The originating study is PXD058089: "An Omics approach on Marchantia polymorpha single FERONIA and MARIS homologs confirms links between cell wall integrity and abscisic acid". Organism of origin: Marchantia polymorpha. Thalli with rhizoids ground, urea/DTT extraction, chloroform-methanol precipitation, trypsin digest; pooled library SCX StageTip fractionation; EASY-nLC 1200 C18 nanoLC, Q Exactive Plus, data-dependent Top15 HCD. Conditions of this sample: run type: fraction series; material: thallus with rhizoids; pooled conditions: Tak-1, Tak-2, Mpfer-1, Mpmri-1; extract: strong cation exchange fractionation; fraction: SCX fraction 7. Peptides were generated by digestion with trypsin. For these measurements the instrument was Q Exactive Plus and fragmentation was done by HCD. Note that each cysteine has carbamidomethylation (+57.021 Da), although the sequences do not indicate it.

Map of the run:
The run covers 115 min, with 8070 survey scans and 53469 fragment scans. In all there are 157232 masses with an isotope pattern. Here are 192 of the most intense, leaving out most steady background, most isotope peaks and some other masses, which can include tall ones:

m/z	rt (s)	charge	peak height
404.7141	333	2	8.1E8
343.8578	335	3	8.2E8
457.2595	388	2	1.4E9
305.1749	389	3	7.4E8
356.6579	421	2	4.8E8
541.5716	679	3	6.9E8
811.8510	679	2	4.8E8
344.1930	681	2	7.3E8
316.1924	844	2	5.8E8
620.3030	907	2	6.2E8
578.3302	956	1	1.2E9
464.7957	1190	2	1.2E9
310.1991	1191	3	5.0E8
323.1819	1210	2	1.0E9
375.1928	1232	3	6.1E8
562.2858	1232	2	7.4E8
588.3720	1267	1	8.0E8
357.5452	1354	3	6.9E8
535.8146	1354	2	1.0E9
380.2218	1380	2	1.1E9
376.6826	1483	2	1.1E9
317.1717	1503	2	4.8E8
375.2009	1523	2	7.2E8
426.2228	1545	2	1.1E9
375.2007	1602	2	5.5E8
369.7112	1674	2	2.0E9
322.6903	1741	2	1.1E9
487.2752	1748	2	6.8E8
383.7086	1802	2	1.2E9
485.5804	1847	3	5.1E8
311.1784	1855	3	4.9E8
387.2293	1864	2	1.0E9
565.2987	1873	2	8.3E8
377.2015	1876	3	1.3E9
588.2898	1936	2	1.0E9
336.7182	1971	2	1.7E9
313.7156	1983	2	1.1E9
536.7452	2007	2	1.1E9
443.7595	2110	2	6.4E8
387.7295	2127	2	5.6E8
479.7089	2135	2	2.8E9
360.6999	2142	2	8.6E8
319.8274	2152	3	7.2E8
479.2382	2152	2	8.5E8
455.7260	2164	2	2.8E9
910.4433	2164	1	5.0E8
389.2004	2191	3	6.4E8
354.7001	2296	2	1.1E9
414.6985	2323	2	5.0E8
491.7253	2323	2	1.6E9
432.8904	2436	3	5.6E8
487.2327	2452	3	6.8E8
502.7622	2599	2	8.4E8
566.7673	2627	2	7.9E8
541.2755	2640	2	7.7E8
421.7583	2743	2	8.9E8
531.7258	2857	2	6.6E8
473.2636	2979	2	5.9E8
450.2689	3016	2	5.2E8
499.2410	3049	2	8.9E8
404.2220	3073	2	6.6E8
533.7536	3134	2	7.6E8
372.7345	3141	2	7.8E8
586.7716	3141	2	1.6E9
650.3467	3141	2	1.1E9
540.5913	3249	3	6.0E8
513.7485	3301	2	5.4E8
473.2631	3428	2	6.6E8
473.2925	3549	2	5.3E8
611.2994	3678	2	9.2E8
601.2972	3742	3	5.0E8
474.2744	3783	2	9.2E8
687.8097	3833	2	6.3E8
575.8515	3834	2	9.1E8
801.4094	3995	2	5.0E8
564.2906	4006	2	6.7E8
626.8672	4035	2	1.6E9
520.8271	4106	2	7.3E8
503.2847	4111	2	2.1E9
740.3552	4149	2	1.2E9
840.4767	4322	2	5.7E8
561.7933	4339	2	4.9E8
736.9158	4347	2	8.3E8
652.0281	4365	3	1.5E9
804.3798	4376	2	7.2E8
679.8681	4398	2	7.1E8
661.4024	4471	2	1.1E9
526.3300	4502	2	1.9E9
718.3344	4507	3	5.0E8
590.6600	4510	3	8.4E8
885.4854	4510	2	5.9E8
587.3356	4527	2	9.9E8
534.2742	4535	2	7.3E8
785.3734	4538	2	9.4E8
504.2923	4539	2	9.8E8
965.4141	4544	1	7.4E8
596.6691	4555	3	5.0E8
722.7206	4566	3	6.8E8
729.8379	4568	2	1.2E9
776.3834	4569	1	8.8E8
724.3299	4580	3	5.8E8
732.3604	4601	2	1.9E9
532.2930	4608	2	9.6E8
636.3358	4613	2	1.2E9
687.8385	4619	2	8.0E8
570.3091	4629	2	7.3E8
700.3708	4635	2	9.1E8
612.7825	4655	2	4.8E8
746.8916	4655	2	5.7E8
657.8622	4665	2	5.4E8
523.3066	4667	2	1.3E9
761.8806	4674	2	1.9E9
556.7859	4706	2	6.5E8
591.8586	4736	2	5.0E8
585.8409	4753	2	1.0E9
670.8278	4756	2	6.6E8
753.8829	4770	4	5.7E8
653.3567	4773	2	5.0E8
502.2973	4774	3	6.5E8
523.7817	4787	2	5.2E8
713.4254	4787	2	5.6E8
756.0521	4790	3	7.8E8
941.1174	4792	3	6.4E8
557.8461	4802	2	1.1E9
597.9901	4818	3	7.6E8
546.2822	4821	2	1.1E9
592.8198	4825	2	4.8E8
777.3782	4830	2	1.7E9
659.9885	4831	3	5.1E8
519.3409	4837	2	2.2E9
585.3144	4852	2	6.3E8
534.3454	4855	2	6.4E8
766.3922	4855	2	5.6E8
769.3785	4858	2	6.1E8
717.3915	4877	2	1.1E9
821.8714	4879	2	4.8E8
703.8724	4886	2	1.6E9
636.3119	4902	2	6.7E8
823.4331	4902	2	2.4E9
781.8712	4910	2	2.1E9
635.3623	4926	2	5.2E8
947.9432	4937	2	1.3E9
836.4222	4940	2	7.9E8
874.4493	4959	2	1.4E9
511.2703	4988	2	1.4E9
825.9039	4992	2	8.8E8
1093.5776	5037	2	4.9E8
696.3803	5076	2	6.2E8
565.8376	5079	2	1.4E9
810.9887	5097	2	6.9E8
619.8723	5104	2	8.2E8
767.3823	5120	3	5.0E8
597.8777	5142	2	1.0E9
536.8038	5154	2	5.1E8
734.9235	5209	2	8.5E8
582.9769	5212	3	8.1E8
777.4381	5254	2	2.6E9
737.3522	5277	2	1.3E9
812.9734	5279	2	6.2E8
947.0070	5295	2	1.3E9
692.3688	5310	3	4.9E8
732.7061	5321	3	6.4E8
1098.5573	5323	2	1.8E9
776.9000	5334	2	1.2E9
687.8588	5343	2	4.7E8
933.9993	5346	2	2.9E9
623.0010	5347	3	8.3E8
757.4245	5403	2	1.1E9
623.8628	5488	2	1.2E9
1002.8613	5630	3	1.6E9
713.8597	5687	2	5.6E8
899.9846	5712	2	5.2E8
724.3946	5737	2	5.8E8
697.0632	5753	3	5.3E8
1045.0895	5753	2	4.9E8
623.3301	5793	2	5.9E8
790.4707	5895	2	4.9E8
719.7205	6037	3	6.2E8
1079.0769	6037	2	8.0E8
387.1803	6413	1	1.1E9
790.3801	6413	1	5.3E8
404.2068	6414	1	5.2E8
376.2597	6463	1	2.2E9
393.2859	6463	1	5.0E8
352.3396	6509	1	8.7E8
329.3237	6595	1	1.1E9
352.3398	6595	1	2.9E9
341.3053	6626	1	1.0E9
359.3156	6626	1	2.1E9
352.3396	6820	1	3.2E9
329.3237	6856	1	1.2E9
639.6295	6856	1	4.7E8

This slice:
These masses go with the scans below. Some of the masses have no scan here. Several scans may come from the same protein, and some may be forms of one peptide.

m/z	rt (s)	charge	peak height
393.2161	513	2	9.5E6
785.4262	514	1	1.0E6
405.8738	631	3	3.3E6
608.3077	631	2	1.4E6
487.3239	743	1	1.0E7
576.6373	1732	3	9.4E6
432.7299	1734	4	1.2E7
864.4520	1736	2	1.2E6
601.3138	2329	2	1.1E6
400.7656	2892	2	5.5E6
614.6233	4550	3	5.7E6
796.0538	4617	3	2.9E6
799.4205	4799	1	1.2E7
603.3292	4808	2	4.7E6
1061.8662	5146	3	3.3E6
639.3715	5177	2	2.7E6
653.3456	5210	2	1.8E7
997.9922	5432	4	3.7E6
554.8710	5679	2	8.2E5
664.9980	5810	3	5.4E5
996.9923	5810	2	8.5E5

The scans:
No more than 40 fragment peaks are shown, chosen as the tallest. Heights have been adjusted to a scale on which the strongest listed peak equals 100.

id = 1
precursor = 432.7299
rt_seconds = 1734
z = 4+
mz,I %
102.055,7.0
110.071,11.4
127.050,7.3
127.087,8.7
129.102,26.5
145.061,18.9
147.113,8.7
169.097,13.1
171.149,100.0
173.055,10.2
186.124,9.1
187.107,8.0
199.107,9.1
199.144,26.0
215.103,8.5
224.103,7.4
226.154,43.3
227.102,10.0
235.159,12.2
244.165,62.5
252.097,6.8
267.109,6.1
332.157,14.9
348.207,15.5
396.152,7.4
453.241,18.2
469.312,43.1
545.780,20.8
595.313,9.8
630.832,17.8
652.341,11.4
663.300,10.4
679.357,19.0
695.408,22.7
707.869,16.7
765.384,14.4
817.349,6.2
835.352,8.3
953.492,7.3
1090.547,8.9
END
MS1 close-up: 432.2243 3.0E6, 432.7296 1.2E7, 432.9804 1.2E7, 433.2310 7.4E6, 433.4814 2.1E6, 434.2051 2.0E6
First choice: VVDGPAVHEEPEPKPK
Chance of being right: 0.99
Fragment matches: [(147.113, "y1"), (244.165, "y2"), (469.312, "y4"), (235.159, "y4++"), (695.408, "y6"), (348.207, "y6++"), (953.492, "y8"), (1090.547, "y9"), (545.780, "y9++"), (595.313, "y10++"), (630.832, "y11++"), (679.357, "y12++"), (453.241, "y12+++"), (707.869, "y13++"), (765.384, "y14++"), (199.144, "b2"), (129.102, "y1-H2O"), (226.154, "y2-H2O"), (171.149, "a2"), (145.061, "internal-DG-CO"), (169.097, "internal-PA"), (173.055, "internal-DG"), (187.107, "internal-VD-CO"), (199.107, "internal-EP-CO"), (215.103, "internal-VD"), (227.102, "internal-EP"), (267.109, "internal-HE"), (396.152, "internal-HEE"), (102.055, "E immonium"), (110.071, "H immonium")]

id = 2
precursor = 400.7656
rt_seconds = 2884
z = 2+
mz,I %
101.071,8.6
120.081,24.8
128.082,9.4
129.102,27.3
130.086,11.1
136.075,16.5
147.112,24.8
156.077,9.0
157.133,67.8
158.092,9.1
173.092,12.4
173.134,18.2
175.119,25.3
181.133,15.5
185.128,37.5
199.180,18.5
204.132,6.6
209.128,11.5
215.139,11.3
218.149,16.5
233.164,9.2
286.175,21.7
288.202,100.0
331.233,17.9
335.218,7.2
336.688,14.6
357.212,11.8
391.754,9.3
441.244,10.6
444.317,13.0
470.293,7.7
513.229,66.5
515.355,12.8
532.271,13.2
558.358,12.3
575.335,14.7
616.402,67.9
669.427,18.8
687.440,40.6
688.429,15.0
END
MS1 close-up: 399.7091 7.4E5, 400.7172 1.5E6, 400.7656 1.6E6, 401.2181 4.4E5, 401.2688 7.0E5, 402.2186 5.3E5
First choice: LATALLAK
Chance of being right: 0.99
Fragment matches: [(147.112, "y1"), (218.149, "y2"), (331.233, "y3"), (444.317, "y4"), (515.355, "y5"), (616.402, "y6"), (687.440, "y7"), (185.128, "b2"), (286.175, "b3"), (357.212, "b4"), (470.293, "b5"), (129.102, "y1-H2O"), (130.086, "y1-NH3"), (669.427, "y7-H2O"), (335.218, "y7-H2O++"), (157.133, "a2"), (173.092, "internal-AT")]

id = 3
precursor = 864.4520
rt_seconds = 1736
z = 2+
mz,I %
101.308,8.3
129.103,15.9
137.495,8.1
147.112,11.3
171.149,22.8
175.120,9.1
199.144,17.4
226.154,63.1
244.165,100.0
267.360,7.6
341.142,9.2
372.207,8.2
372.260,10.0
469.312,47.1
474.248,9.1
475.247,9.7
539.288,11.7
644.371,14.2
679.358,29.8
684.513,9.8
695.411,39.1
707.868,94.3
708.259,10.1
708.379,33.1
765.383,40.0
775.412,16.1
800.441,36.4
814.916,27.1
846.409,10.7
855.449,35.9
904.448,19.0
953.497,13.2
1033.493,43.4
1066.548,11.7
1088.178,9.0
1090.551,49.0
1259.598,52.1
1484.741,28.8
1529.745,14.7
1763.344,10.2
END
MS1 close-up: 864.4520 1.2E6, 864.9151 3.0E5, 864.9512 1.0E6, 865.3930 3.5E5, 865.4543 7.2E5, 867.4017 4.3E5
Same neutral mass as scan 1, at another charge and at about the same time. Shared peaks include that scan's y2, y4, y6, y8, y9, y12++, y13++ and y14++.
First choice: VVDGPAVHEEPEPKPK
Chance of being right: 0.99
Fragment matches: [(147.112, "y1"), (244.165, "y2"), (372.260, "y3"), (469.312, "y4"), (695.411, "y6"), (953.497, "y8"), (1090.551, "y9"), (679.358, "y12++"), (707.868, "y13++"), (1529.745, "y14"), (765.383, "y14++"), (814.916, "y15++"), (199.144, "b2"), (539.288, "b6"), (775.412, "b8"), (904.448, "b9"), (1033.493, "b10"), (1259.598, "b12"), (1484.741, "b14"), (129.103, "y1-H2O"), (226.154, "y2-H2O"), (171.149, "a2"), (855.449, "parent-H2O++")]

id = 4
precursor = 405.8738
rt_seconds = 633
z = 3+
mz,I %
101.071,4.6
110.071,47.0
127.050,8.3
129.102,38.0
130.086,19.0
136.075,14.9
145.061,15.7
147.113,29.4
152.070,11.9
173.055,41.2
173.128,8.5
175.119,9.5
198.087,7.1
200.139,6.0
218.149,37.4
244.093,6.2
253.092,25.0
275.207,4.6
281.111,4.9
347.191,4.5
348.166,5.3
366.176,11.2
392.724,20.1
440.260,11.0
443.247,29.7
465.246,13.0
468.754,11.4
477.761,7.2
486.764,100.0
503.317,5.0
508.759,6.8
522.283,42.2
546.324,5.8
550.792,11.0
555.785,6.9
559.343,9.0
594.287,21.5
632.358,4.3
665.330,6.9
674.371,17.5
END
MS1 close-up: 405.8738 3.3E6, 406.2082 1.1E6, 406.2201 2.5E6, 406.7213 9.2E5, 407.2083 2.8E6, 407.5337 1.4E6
First choice: DGASTSTRPAPR
Chance of being right: 0.99
Fragment matches: [(175.119, "y1"), (440.260, "y4"), (392.724, "y7++"), (443.247, "y8++"), (486.764, "y9++"), (522.283, "y10++"), (550.792, "y11++"), (173.055, "b2"), (244.093, "b3"), (477.761, "y9-H2O++"), (145.061, "a2")]

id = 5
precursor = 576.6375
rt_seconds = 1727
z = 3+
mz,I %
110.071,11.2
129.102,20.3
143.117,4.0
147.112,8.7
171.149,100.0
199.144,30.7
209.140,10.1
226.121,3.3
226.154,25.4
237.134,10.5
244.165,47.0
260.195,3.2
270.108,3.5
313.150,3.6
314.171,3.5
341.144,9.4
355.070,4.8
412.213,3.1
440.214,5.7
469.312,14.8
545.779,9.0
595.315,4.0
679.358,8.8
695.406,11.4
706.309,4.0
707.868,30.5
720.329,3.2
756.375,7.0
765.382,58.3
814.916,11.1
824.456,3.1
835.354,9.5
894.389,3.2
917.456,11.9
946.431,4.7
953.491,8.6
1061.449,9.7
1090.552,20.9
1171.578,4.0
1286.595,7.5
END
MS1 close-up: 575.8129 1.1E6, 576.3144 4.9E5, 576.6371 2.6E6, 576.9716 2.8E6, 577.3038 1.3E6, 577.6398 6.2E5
The same neutral mass as scan 1, in a different charge state and at about the same time. The peaks in common include that scan's y6, y8, y9, y9++, y10++, y12++, y13++ and y14++.
First choice: VVDGPAVHEEPEPKPK
Chance of being right: 0.99
Fragment matches: [(147.112, "y1"), (244.165, "y2"), (469.312, "y4"), (695.406, "y6"), (824.456, "y7"), (953.491, "y8"), (1090.552, "y9"), (545.779, "y9++"), (595.315, "y10++"), (679.358, "y12++"), (707.868, "y13++"), (765.382, "y14++"), (814.916, "y15++"), (199.144, "b2"), (314.171, "b3"), (129.102, "y1-H2O"), (226.154, "y2-H2O"), (756.375, "y14-H2O++"), (171.149, "a2"), (209.140, "internal-VH-CO"), (237.134, "internal-VH"), (270.108, "internal-DGP"), (341.144, "internal-DGPA"), (110.071, "H immonium")]

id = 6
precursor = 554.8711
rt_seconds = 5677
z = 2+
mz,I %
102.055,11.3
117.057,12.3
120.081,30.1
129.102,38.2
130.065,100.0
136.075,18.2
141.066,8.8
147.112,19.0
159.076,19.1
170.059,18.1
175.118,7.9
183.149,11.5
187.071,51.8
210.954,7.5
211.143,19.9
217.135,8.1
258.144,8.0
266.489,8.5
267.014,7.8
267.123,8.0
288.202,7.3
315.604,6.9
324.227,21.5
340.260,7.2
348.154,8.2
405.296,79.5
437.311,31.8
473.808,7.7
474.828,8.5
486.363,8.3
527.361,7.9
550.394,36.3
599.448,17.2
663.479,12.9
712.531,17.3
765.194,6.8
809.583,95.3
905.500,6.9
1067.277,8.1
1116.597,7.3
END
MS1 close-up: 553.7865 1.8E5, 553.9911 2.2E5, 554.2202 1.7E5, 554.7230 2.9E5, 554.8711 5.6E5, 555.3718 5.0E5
First choice: GEIPLILLLK
Chance of being right: 0.99
Fragment matches: [(147.112, "y1"), (486.363, "y4"), (599.448, "y5"), (712.531, "y6"), (809.583, "y7"), (405.296, "y7++"), (187.071, "b2"), (129.102, "y1-H2O"), (159.076, "a2"), (324.227, "internal-IPL"), (340.260, "internal-LIL"), (437.311, "internal-IPLI"), (550.394, "internal-PLILL"), (663.479, "internal-PLILLL"), (102.055, "E immonium")]

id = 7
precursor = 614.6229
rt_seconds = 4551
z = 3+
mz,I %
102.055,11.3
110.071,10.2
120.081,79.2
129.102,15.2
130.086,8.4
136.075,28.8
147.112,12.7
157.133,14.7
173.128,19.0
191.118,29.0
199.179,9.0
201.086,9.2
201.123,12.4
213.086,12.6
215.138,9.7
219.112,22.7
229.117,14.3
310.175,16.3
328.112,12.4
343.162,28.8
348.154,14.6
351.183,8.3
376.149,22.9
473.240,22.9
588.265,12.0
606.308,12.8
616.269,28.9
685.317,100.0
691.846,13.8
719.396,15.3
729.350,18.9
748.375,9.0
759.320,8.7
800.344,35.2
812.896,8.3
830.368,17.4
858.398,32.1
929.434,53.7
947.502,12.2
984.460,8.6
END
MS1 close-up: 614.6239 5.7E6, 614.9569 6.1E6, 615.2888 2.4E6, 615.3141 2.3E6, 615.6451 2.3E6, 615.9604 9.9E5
First choice: VTYHDIEAIDPDYYK
Chance of being right: 0.99
Fragment matches: [(147.112, "y1"), (310.175, "y2"), (473.240, "y3"), (588.265, "y4"), (685.317, "y5"), (343.162, "y5++"), (800.344, "y6"), (984.460, "y8"), (201.123, "b2"), (616.269, "b5"), (729.350, "b6"), (858.398, "b7"), (929.434, "b8"), (129.102, "y1-H2O"), (130.086, "y1-NH3"), (173.128, "a2"), (201.086, "internal-EA"), (213.086, "internal-DP"), (229.117, "internal-DI"), (328.112, "internal-DPD"), (376.149, "internal-PDY"), (102.055, "E immonium"), (110.071, "H immonium"), (136.075, "Y immonium")]
Apparently also in the isolation window: FAEISNAYEVLSDKEK/3 at m/z 614.98, with b2 219.112, b3 348.154, y5 606.308, y6 719.396, y8 947.502

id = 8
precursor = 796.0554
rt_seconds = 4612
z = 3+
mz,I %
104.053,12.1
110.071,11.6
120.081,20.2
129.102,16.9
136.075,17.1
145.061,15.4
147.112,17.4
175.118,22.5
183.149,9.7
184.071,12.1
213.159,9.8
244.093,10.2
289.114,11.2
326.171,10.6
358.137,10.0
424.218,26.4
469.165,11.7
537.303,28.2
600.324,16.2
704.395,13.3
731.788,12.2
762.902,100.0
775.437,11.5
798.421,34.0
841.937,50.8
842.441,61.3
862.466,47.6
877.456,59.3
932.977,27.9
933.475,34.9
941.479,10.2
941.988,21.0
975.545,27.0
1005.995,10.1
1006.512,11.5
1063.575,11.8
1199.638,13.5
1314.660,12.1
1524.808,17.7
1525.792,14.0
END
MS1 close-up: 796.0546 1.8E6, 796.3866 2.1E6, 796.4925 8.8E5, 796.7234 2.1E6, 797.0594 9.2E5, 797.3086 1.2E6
First choice: GSGSSEQASAPIDSHLSASLESLR
Chance of being right: 0.99
Fragment matches: [(175.118, "y1"), (704.395, "y6"), (775.437, "y7"), (862.466, "y8"), (975.545, "y9"), (1199.638, "y11"), (600.324, "y11++"), (1314.660, "y12"), (1524.808, "y14"), (762.902, "y14++"), (798.421, "y15++"), (841.937, "y16++"), (877.456, "y17++"), (941.479, "y18++"), (1005.995, "y19++"), (145.061, "b2"), (289.114, "b4"), (932.977, "y18-NH3++"), (184.071, "b3-H2O"), (358.137, "b5-H2O"), (326.171, "internal-PID"), (110.071, "H immonium"), (842.441, "y16++ isotope"), (933.475, "y18-NH3++ isotope"), (941.988, "y18++ isotope")]

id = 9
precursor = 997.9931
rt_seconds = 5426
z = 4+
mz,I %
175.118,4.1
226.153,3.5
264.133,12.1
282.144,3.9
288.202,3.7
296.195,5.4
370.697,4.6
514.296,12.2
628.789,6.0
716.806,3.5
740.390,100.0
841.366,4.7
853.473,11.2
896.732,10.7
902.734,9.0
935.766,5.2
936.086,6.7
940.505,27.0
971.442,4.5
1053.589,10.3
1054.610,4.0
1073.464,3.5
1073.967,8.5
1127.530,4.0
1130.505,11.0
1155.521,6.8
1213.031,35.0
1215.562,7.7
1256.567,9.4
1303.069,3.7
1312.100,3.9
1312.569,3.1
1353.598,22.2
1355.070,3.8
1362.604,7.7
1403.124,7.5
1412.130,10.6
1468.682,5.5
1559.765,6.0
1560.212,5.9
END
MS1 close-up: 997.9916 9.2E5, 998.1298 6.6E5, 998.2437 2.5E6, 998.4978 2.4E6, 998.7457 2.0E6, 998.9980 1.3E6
First choice: VDTTRPDADGVEPSTSGLDHQMDPTTVLLSLPEPELR
Chance of being right: 0.90
Fragment matches: [(175.118, "y1"), (288.202, "y2"), (514.296, "y4"), (740.390, "y6"), (370.697, "y6++"), (853.473, "y7"), (940.505, "y8"), (1053.589, "y9"), (971.442, "b9"), (1127.530, "b11"), (1256.567, "b12"), (628.789, "b12++"), (1155.521, "b22++"), (1213.031, "b23++"), (841.366, "b24+++"), (1362.604, "b26++"), (1412.130, "b27++"), (1468.682, "b28++"), (1303.069, "b25-H2O++"), (1353.598, "b26-H2O++"), (1403.124, "b27-H2O++"), (1560.212, "b30-NH3++")]

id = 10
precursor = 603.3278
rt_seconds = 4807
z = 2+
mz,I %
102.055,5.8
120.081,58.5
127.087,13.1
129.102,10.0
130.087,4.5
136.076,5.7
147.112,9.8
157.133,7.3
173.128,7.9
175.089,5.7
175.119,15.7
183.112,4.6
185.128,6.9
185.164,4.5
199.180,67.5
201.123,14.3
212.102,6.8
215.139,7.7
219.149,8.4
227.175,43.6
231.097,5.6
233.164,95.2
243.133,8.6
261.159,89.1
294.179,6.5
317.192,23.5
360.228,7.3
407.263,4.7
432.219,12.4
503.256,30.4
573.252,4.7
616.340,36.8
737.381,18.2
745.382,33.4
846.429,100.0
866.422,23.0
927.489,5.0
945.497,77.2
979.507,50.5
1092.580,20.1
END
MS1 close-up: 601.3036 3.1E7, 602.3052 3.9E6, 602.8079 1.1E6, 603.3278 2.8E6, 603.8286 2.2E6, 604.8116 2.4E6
First choice: LFVTELADAAR
Chance of being right: 0.99
Fragment matches: [(175.119, "y1"), (317.192, "y3"), (432.219, "y4"), (503.256, "y5"), (616.340, "y6"), (745.382, "y7"), (846.429, "y8"), (945.497, "y9"), (261.159, "b2"), (360.228, "b3"), (927.489, "y9-H2O"), (233.164, "a2"), (157.133, "internal-LA-CO"), (173.128, "internal-VT-CO"), (183.112, "internal-VT-H2O"), (185.128, "internal-LA"), (201.123, "internal-VT"), (215.139, "internal-EL-CO"), (231.097, "internal-TE"), (243.133, "internal-EL"), (102.055, "E immonium"), (120.081, "F immonium")]

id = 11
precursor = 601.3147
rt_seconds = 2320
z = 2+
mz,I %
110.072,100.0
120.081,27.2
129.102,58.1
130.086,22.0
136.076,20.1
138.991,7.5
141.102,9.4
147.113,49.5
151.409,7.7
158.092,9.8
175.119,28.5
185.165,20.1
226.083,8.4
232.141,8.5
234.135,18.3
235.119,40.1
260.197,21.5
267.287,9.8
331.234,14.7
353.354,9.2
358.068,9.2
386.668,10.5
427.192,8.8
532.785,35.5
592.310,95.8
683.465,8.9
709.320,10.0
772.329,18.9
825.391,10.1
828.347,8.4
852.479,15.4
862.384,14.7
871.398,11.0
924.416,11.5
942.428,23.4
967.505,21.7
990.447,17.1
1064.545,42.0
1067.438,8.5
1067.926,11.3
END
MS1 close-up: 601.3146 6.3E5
First choice: HPDSTYAVALK
Chance of being right: 0.99
Fragment matches: [(147.113, "y1"), (260.197, "y2"), (331.234, "y3"), (852.479, "y8"), (967.505, "y9"), (532.785, "y10++"), (235.119, "b2"), (772.329, "b7"), (386.668, "b7++"), (871.398, "b8"), (942.428, "b9"), (129.102, "y1-H2O"), (130.086, "y1-NH3"), (427.192, "b8-H2O++"), (924.416, "b9-H2O"), (592.310, "parent-H2O++"), (110.072, "H immonium"), (136.076, "Y immonium")]

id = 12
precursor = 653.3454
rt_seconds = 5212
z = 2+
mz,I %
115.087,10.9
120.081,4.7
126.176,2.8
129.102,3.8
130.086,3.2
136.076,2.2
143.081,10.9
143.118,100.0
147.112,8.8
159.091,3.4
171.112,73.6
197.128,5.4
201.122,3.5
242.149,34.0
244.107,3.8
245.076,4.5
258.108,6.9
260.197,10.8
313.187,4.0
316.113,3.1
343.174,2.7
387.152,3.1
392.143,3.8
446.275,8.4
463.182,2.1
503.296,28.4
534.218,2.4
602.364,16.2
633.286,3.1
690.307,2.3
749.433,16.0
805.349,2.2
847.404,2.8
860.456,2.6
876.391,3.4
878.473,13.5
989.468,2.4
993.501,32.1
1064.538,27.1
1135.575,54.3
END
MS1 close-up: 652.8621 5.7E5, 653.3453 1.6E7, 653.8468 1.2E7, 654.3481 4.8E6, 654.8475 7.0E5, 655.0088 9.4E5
First choice: AVAADEFVGWLK
Chance of being right: 0.99
Fragment matches: [(147.112, "y1"), (260.197, "y2"), (446.275, "y3"), (503.296, "y4"), (602.364, "y5"), (749.433, "y6"), (878.473, "y7"), (993.501, "y8"), (1064.538, "y9"), (1135.575, "y10"), (171.112, "b2"), (242.149, "b3"), (313.187, "b4"), (129.102, "y1-H2O"), (130.086, "y1-NH3"), (143.118, "a2"), (115.087, "internal-AA-CO"), (143.081, "internal-AA"), (244.107, "internal-GW"), (245.076, "internal-DE"), (258.108, "internal-AAD"), (316.113, "internal-ADE"), (343.174, "internal-VGW"), (387.152, "internal-AADE"), (392.143, "internal-DEF"), (463.182, "internal-ADEF"), (120.081, "F immonium"), (159.091, "W immonium")]

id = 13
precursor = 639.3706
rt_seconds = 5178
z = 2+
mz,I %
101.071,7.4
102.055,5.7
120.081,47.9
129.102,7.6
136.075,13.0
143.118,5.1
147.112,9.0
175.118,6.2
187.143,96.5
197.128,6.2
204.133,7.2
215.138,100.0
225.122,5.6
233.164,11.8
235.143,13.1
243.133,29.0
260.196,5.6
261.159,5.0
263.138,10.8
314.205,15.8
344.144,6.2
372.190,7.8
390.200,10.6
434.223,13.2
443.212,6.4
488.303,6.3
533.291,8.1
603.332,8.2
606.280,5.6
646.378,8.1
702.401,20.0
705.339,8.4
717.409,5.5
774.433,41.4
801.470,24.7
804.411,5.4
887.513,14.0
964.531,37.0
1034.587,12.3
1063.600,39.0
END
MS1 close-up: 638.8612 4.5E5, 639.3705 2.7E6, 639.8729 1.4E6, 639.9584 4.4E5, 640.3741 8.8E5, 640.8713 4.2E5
First choice: TIVYVVDEVLK
Chance of being right: 0.99
Fragment matches: [(147.112, "y1"), (260.196, "y2"), (488.303, "y4"), (603.332, "y5"), (702.401, "y6"), (801.470, "y7"), (964.531, "y8"), (1063.600, "y9"), (215.138, "b2"), (314.205, "b3"), (129.102, "y1-H2O"), (197.128, "b2-H2O"), (187.143, "a2"), (235.143, "internal-VY-CO"), (263.138, "internal-VY"), (344.144, "internal-VDE"), (443.212, "internal-VVDE"), (102.055, "E immonium"), (136.075, "Y immonium")]

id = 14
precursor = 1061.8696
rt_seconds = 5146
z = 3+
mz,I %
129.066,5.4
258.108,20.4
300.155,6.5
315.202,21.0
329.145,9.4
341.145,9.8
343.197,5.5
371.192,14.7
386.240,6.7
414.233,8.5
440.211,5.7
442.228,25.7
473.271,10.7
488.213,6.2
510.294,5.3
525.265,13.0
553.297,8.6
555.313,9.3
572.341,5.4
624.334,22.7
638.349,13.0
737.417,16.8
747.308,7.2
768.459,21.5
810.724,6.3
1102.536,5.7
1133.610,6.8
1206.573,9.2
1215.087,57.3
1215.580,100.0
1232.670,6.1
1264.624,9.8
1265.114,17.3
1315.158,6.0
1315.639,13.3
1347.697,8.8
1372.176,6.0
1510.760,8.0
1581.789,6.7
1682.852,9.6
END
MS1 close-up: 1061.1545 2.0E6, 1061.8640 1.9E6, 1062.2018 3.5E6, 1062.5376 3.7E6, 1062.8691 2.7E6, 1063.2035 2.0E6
First choice: AGEIALTVPENFCVTAYDVNNHPVVSAPAK
Chance of being right: 0.99
Fragment matches: [(315.202, "y3"), (386.240, "y4"), (473.271, "y5"), (572.341, "y6"), (768.459, "y8"), (1133.610, "y11"), (1232.670, "y12"), (1347.697, "y13"), (1510.760, "y14"), (1581.789, "y15"), (1682.852, "y16"), (1215.087, "y22++"), (1264.624, "y23++"), (1315.158, "y24++"), (129.066, "b2"), (258.108, "b3"), (371.192, "b4"), (442.228, "b5"), (555.313, "b6"), (1206.573, "y22-NH3++"), (638.349, "b7-H2O"), (737.417, "b8-H2O"), (343.197, "a4"), (414.233, "a5"), (300.155, "internal-GEI"), (329.145, "internal-DVN"), (341.145, "internal-PEN"), (440.211, "internal-VPEN"), (488.213, "internal-PENF"), (747.308, "internal-PENFCV"), (1215.580, "y22++ isotope")]

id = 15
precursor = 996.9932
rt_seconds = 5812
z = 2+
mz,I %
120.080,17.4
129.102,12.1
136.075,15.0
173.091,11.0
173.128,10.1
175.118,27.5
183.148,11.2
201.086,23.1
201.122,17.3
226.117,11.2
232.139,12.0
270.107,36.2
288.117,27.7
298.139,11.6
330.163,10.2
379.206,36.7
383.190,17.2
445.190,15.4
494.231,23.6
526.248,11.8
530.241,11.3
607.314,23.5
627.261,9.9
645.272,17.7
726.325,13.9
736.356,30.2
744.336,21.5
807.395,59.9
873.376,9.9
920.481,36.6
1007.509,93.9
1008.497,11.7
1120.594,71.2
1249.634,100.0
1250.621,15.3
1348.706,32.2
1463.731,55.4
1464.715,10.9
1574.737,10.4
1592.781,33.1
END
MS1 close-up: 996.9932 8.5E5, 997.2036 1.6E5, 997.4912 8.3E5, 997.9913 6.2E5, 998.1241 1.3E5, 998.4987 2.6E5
First choice: AESLEDVELSLAELDFGR
Chance of being right: 0.99
Fragment matches: [(175.118, "y1"), (232.139, "y2"), (379.206, "y3"), (494.231, "y4"), (607.314, "y5"), (736.356, "y6"), (807.395, "y7"), (920.481, "y8"), (1007.509, "y9"), (1120.594, "y10"), (1249.634, "y11"), (1348.706, "y12"), (1463.731, "y13"), (1592.781, "y14"), (201.086, "b2"), (288.117, "b3"), (530.241, "b5"), (645.272, "b6"), (744.336, "b7"), (873.376, "b8"), (270.107, "b3-H2O"), (383.190, "b4-H2O"), (627.261, "b6-H2O"), (726.325, "b7-H2O"), (173.091, "a2"), (173.128, "internal-SL-CO"), (201.122, "internal-SL"), (330.163, "internal-ESL"), (445.190, "internal-SLED"), (120.080, "F immonium")]

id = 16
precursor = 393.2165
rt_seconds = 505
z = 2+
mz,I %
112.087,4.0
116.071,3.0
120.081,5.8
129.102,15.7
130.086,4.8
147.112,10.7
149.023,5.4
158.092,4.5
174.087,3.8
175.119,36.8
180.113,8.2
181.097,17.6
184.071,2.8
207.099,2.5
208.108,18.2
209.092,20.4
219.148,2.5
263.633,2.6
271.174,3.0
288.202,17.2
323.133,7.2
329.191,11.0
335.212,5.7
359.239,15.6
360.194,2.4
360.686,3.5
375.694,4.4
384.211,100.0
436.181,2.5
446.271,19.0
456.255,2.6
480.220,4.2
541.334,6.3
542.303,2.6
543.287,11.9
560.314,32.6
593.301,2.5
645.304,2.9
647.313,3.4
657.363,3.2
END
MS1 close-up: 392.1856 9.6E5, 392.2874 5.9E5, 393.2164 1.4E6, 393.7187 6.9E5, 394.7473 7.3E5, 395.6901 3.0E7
First choice: QPNSAIR
Chance of being right: 0.99
Fragment matches: [(175.119, "y1"), (288.202, "y2"), (359.239, "y3"), (446.271, "y4"), (560.314, "y5"), (657.363, "y6"), (158.092, "y1-NH3"), (271.174, "y2-NH3"), (542.303, "y5-H2O"), (543.287, "y5-NH3"), (208.108, "b2-H2O"), (209.092, "b2-NH3"), (323.133, "b3-NH3"), (480.220, "b5-H2O"), (593.301, "b6-H2O"), (384.211, "parent-H2O++"), (112.087, "R-NH3 immonium")]

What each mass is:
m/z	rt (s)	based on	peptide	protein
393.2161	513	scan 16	QPNSAIR	40S ribosomal protein S23 (A0A176WKW9)
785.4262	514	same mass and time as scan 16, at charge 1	QPNSAIR	40S ribosomal protein S23 (A0A176WKW9)
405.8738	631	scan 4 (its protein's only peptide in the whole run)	DGASTSTRPAPR	Uncharacterized protein (A0A176VZE6) (rests on one peptide)
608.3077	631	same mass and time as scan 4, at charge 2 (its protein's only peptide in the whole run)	DGASTSTRPAPR	Uncharacterized protein (A0A176VZE6) (rests on one peptide)
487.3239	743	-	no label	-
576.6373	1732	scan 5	VVDGPAVHEEPEPKPK	HECT-type E3 ubiquitin transferase (A0AAF6BCC7)
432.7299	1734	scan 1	VVDGPAVHEEPEPKPK	HECT-type E3 ubiquitin transferase (A0AAF6BCC7)
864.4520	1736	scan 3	VVDGPAVHEEPEPKPK	HECT-type E3 ubiquitin transferase (A0AAF6BCC7)
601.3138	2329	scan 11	HPDSTYAVALK	N-acetyltransferase domain-containing protein (A0A176WNW5)
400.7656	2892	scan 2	LATALLAK	N-acetyltransferase domain-containing protein (A0A176WNW5)
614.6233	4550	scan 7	VTYHDIEAIDPDYYK	HECT-type E3 ubiquitin transferase (A0AAF6BCC7)
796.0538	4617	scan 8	GSGSSEQASAPIDSHLSASLESLR	N-acetyltransferase domain-containing protein (A0A176WNW5)
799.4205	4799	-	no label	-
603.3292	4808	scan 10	LFVTELADAAR	HECT-type E3 ubiquitin transferase (A0AAF6BCC7)
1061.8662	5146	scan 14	AGEIALTVPENFCVTAYDVNNHPVVSAPAK	SET domain-containing protein (A0A176WHQ7)
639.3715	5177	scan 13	TIVYVVDEVLK	N-acetyltransferase domain-containing protein (A0A176WNW5)
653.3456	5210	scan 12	AVAADEFVGWLK	SET domain-containing protein (A0A176WHQ7)
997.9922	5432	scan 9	VDTTRPDADGVEPSTSGLDHQMDPTTVLLSLPEPELR	HECT-type E3 ubiquitin transferase (A0AAF6BCC7)
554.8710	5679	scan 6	GEIPLILLLK	HECT-type E3 ubiquitin transferase (A0AAF6BCC7)
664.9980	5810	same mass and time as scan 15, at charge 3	AESLEDVELSLAELDFGR	N-acetyltransferase domain-containing protein (A0A176WNW5)
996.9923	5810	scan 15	AESLEDVELSLAELDFGR	N-acetyltransferase domain-containing protein (A0A176WNW5)

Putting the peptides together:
- Scans 1, 3, 5, 6, 7, 9 and 10: 5 peptides of HECT-type E3 ubiquitin transferase (Mp_4g21620, A0AAF6BCC7). These scans cover residues 3122-3147, 3245-3281, 3317-3327 and 3706-3720 of its 3945 residues.
- Scans 2, 8, 11, 13 and 15: 5 peptides of N-acetyltransferase domain-containing protein (AXG93_1952s1120, A0A176WNW5). These scans cover residues 31-49, 614-631, 804-814 and 872-895 of its 1014 residues.
- Scans 12 and 14: 2 peptides of SET domain-containing protein (AXG93_1772s1060, A0A176WHQ7). These scans cover residues 272-283 and 312-341 of its 707 residues.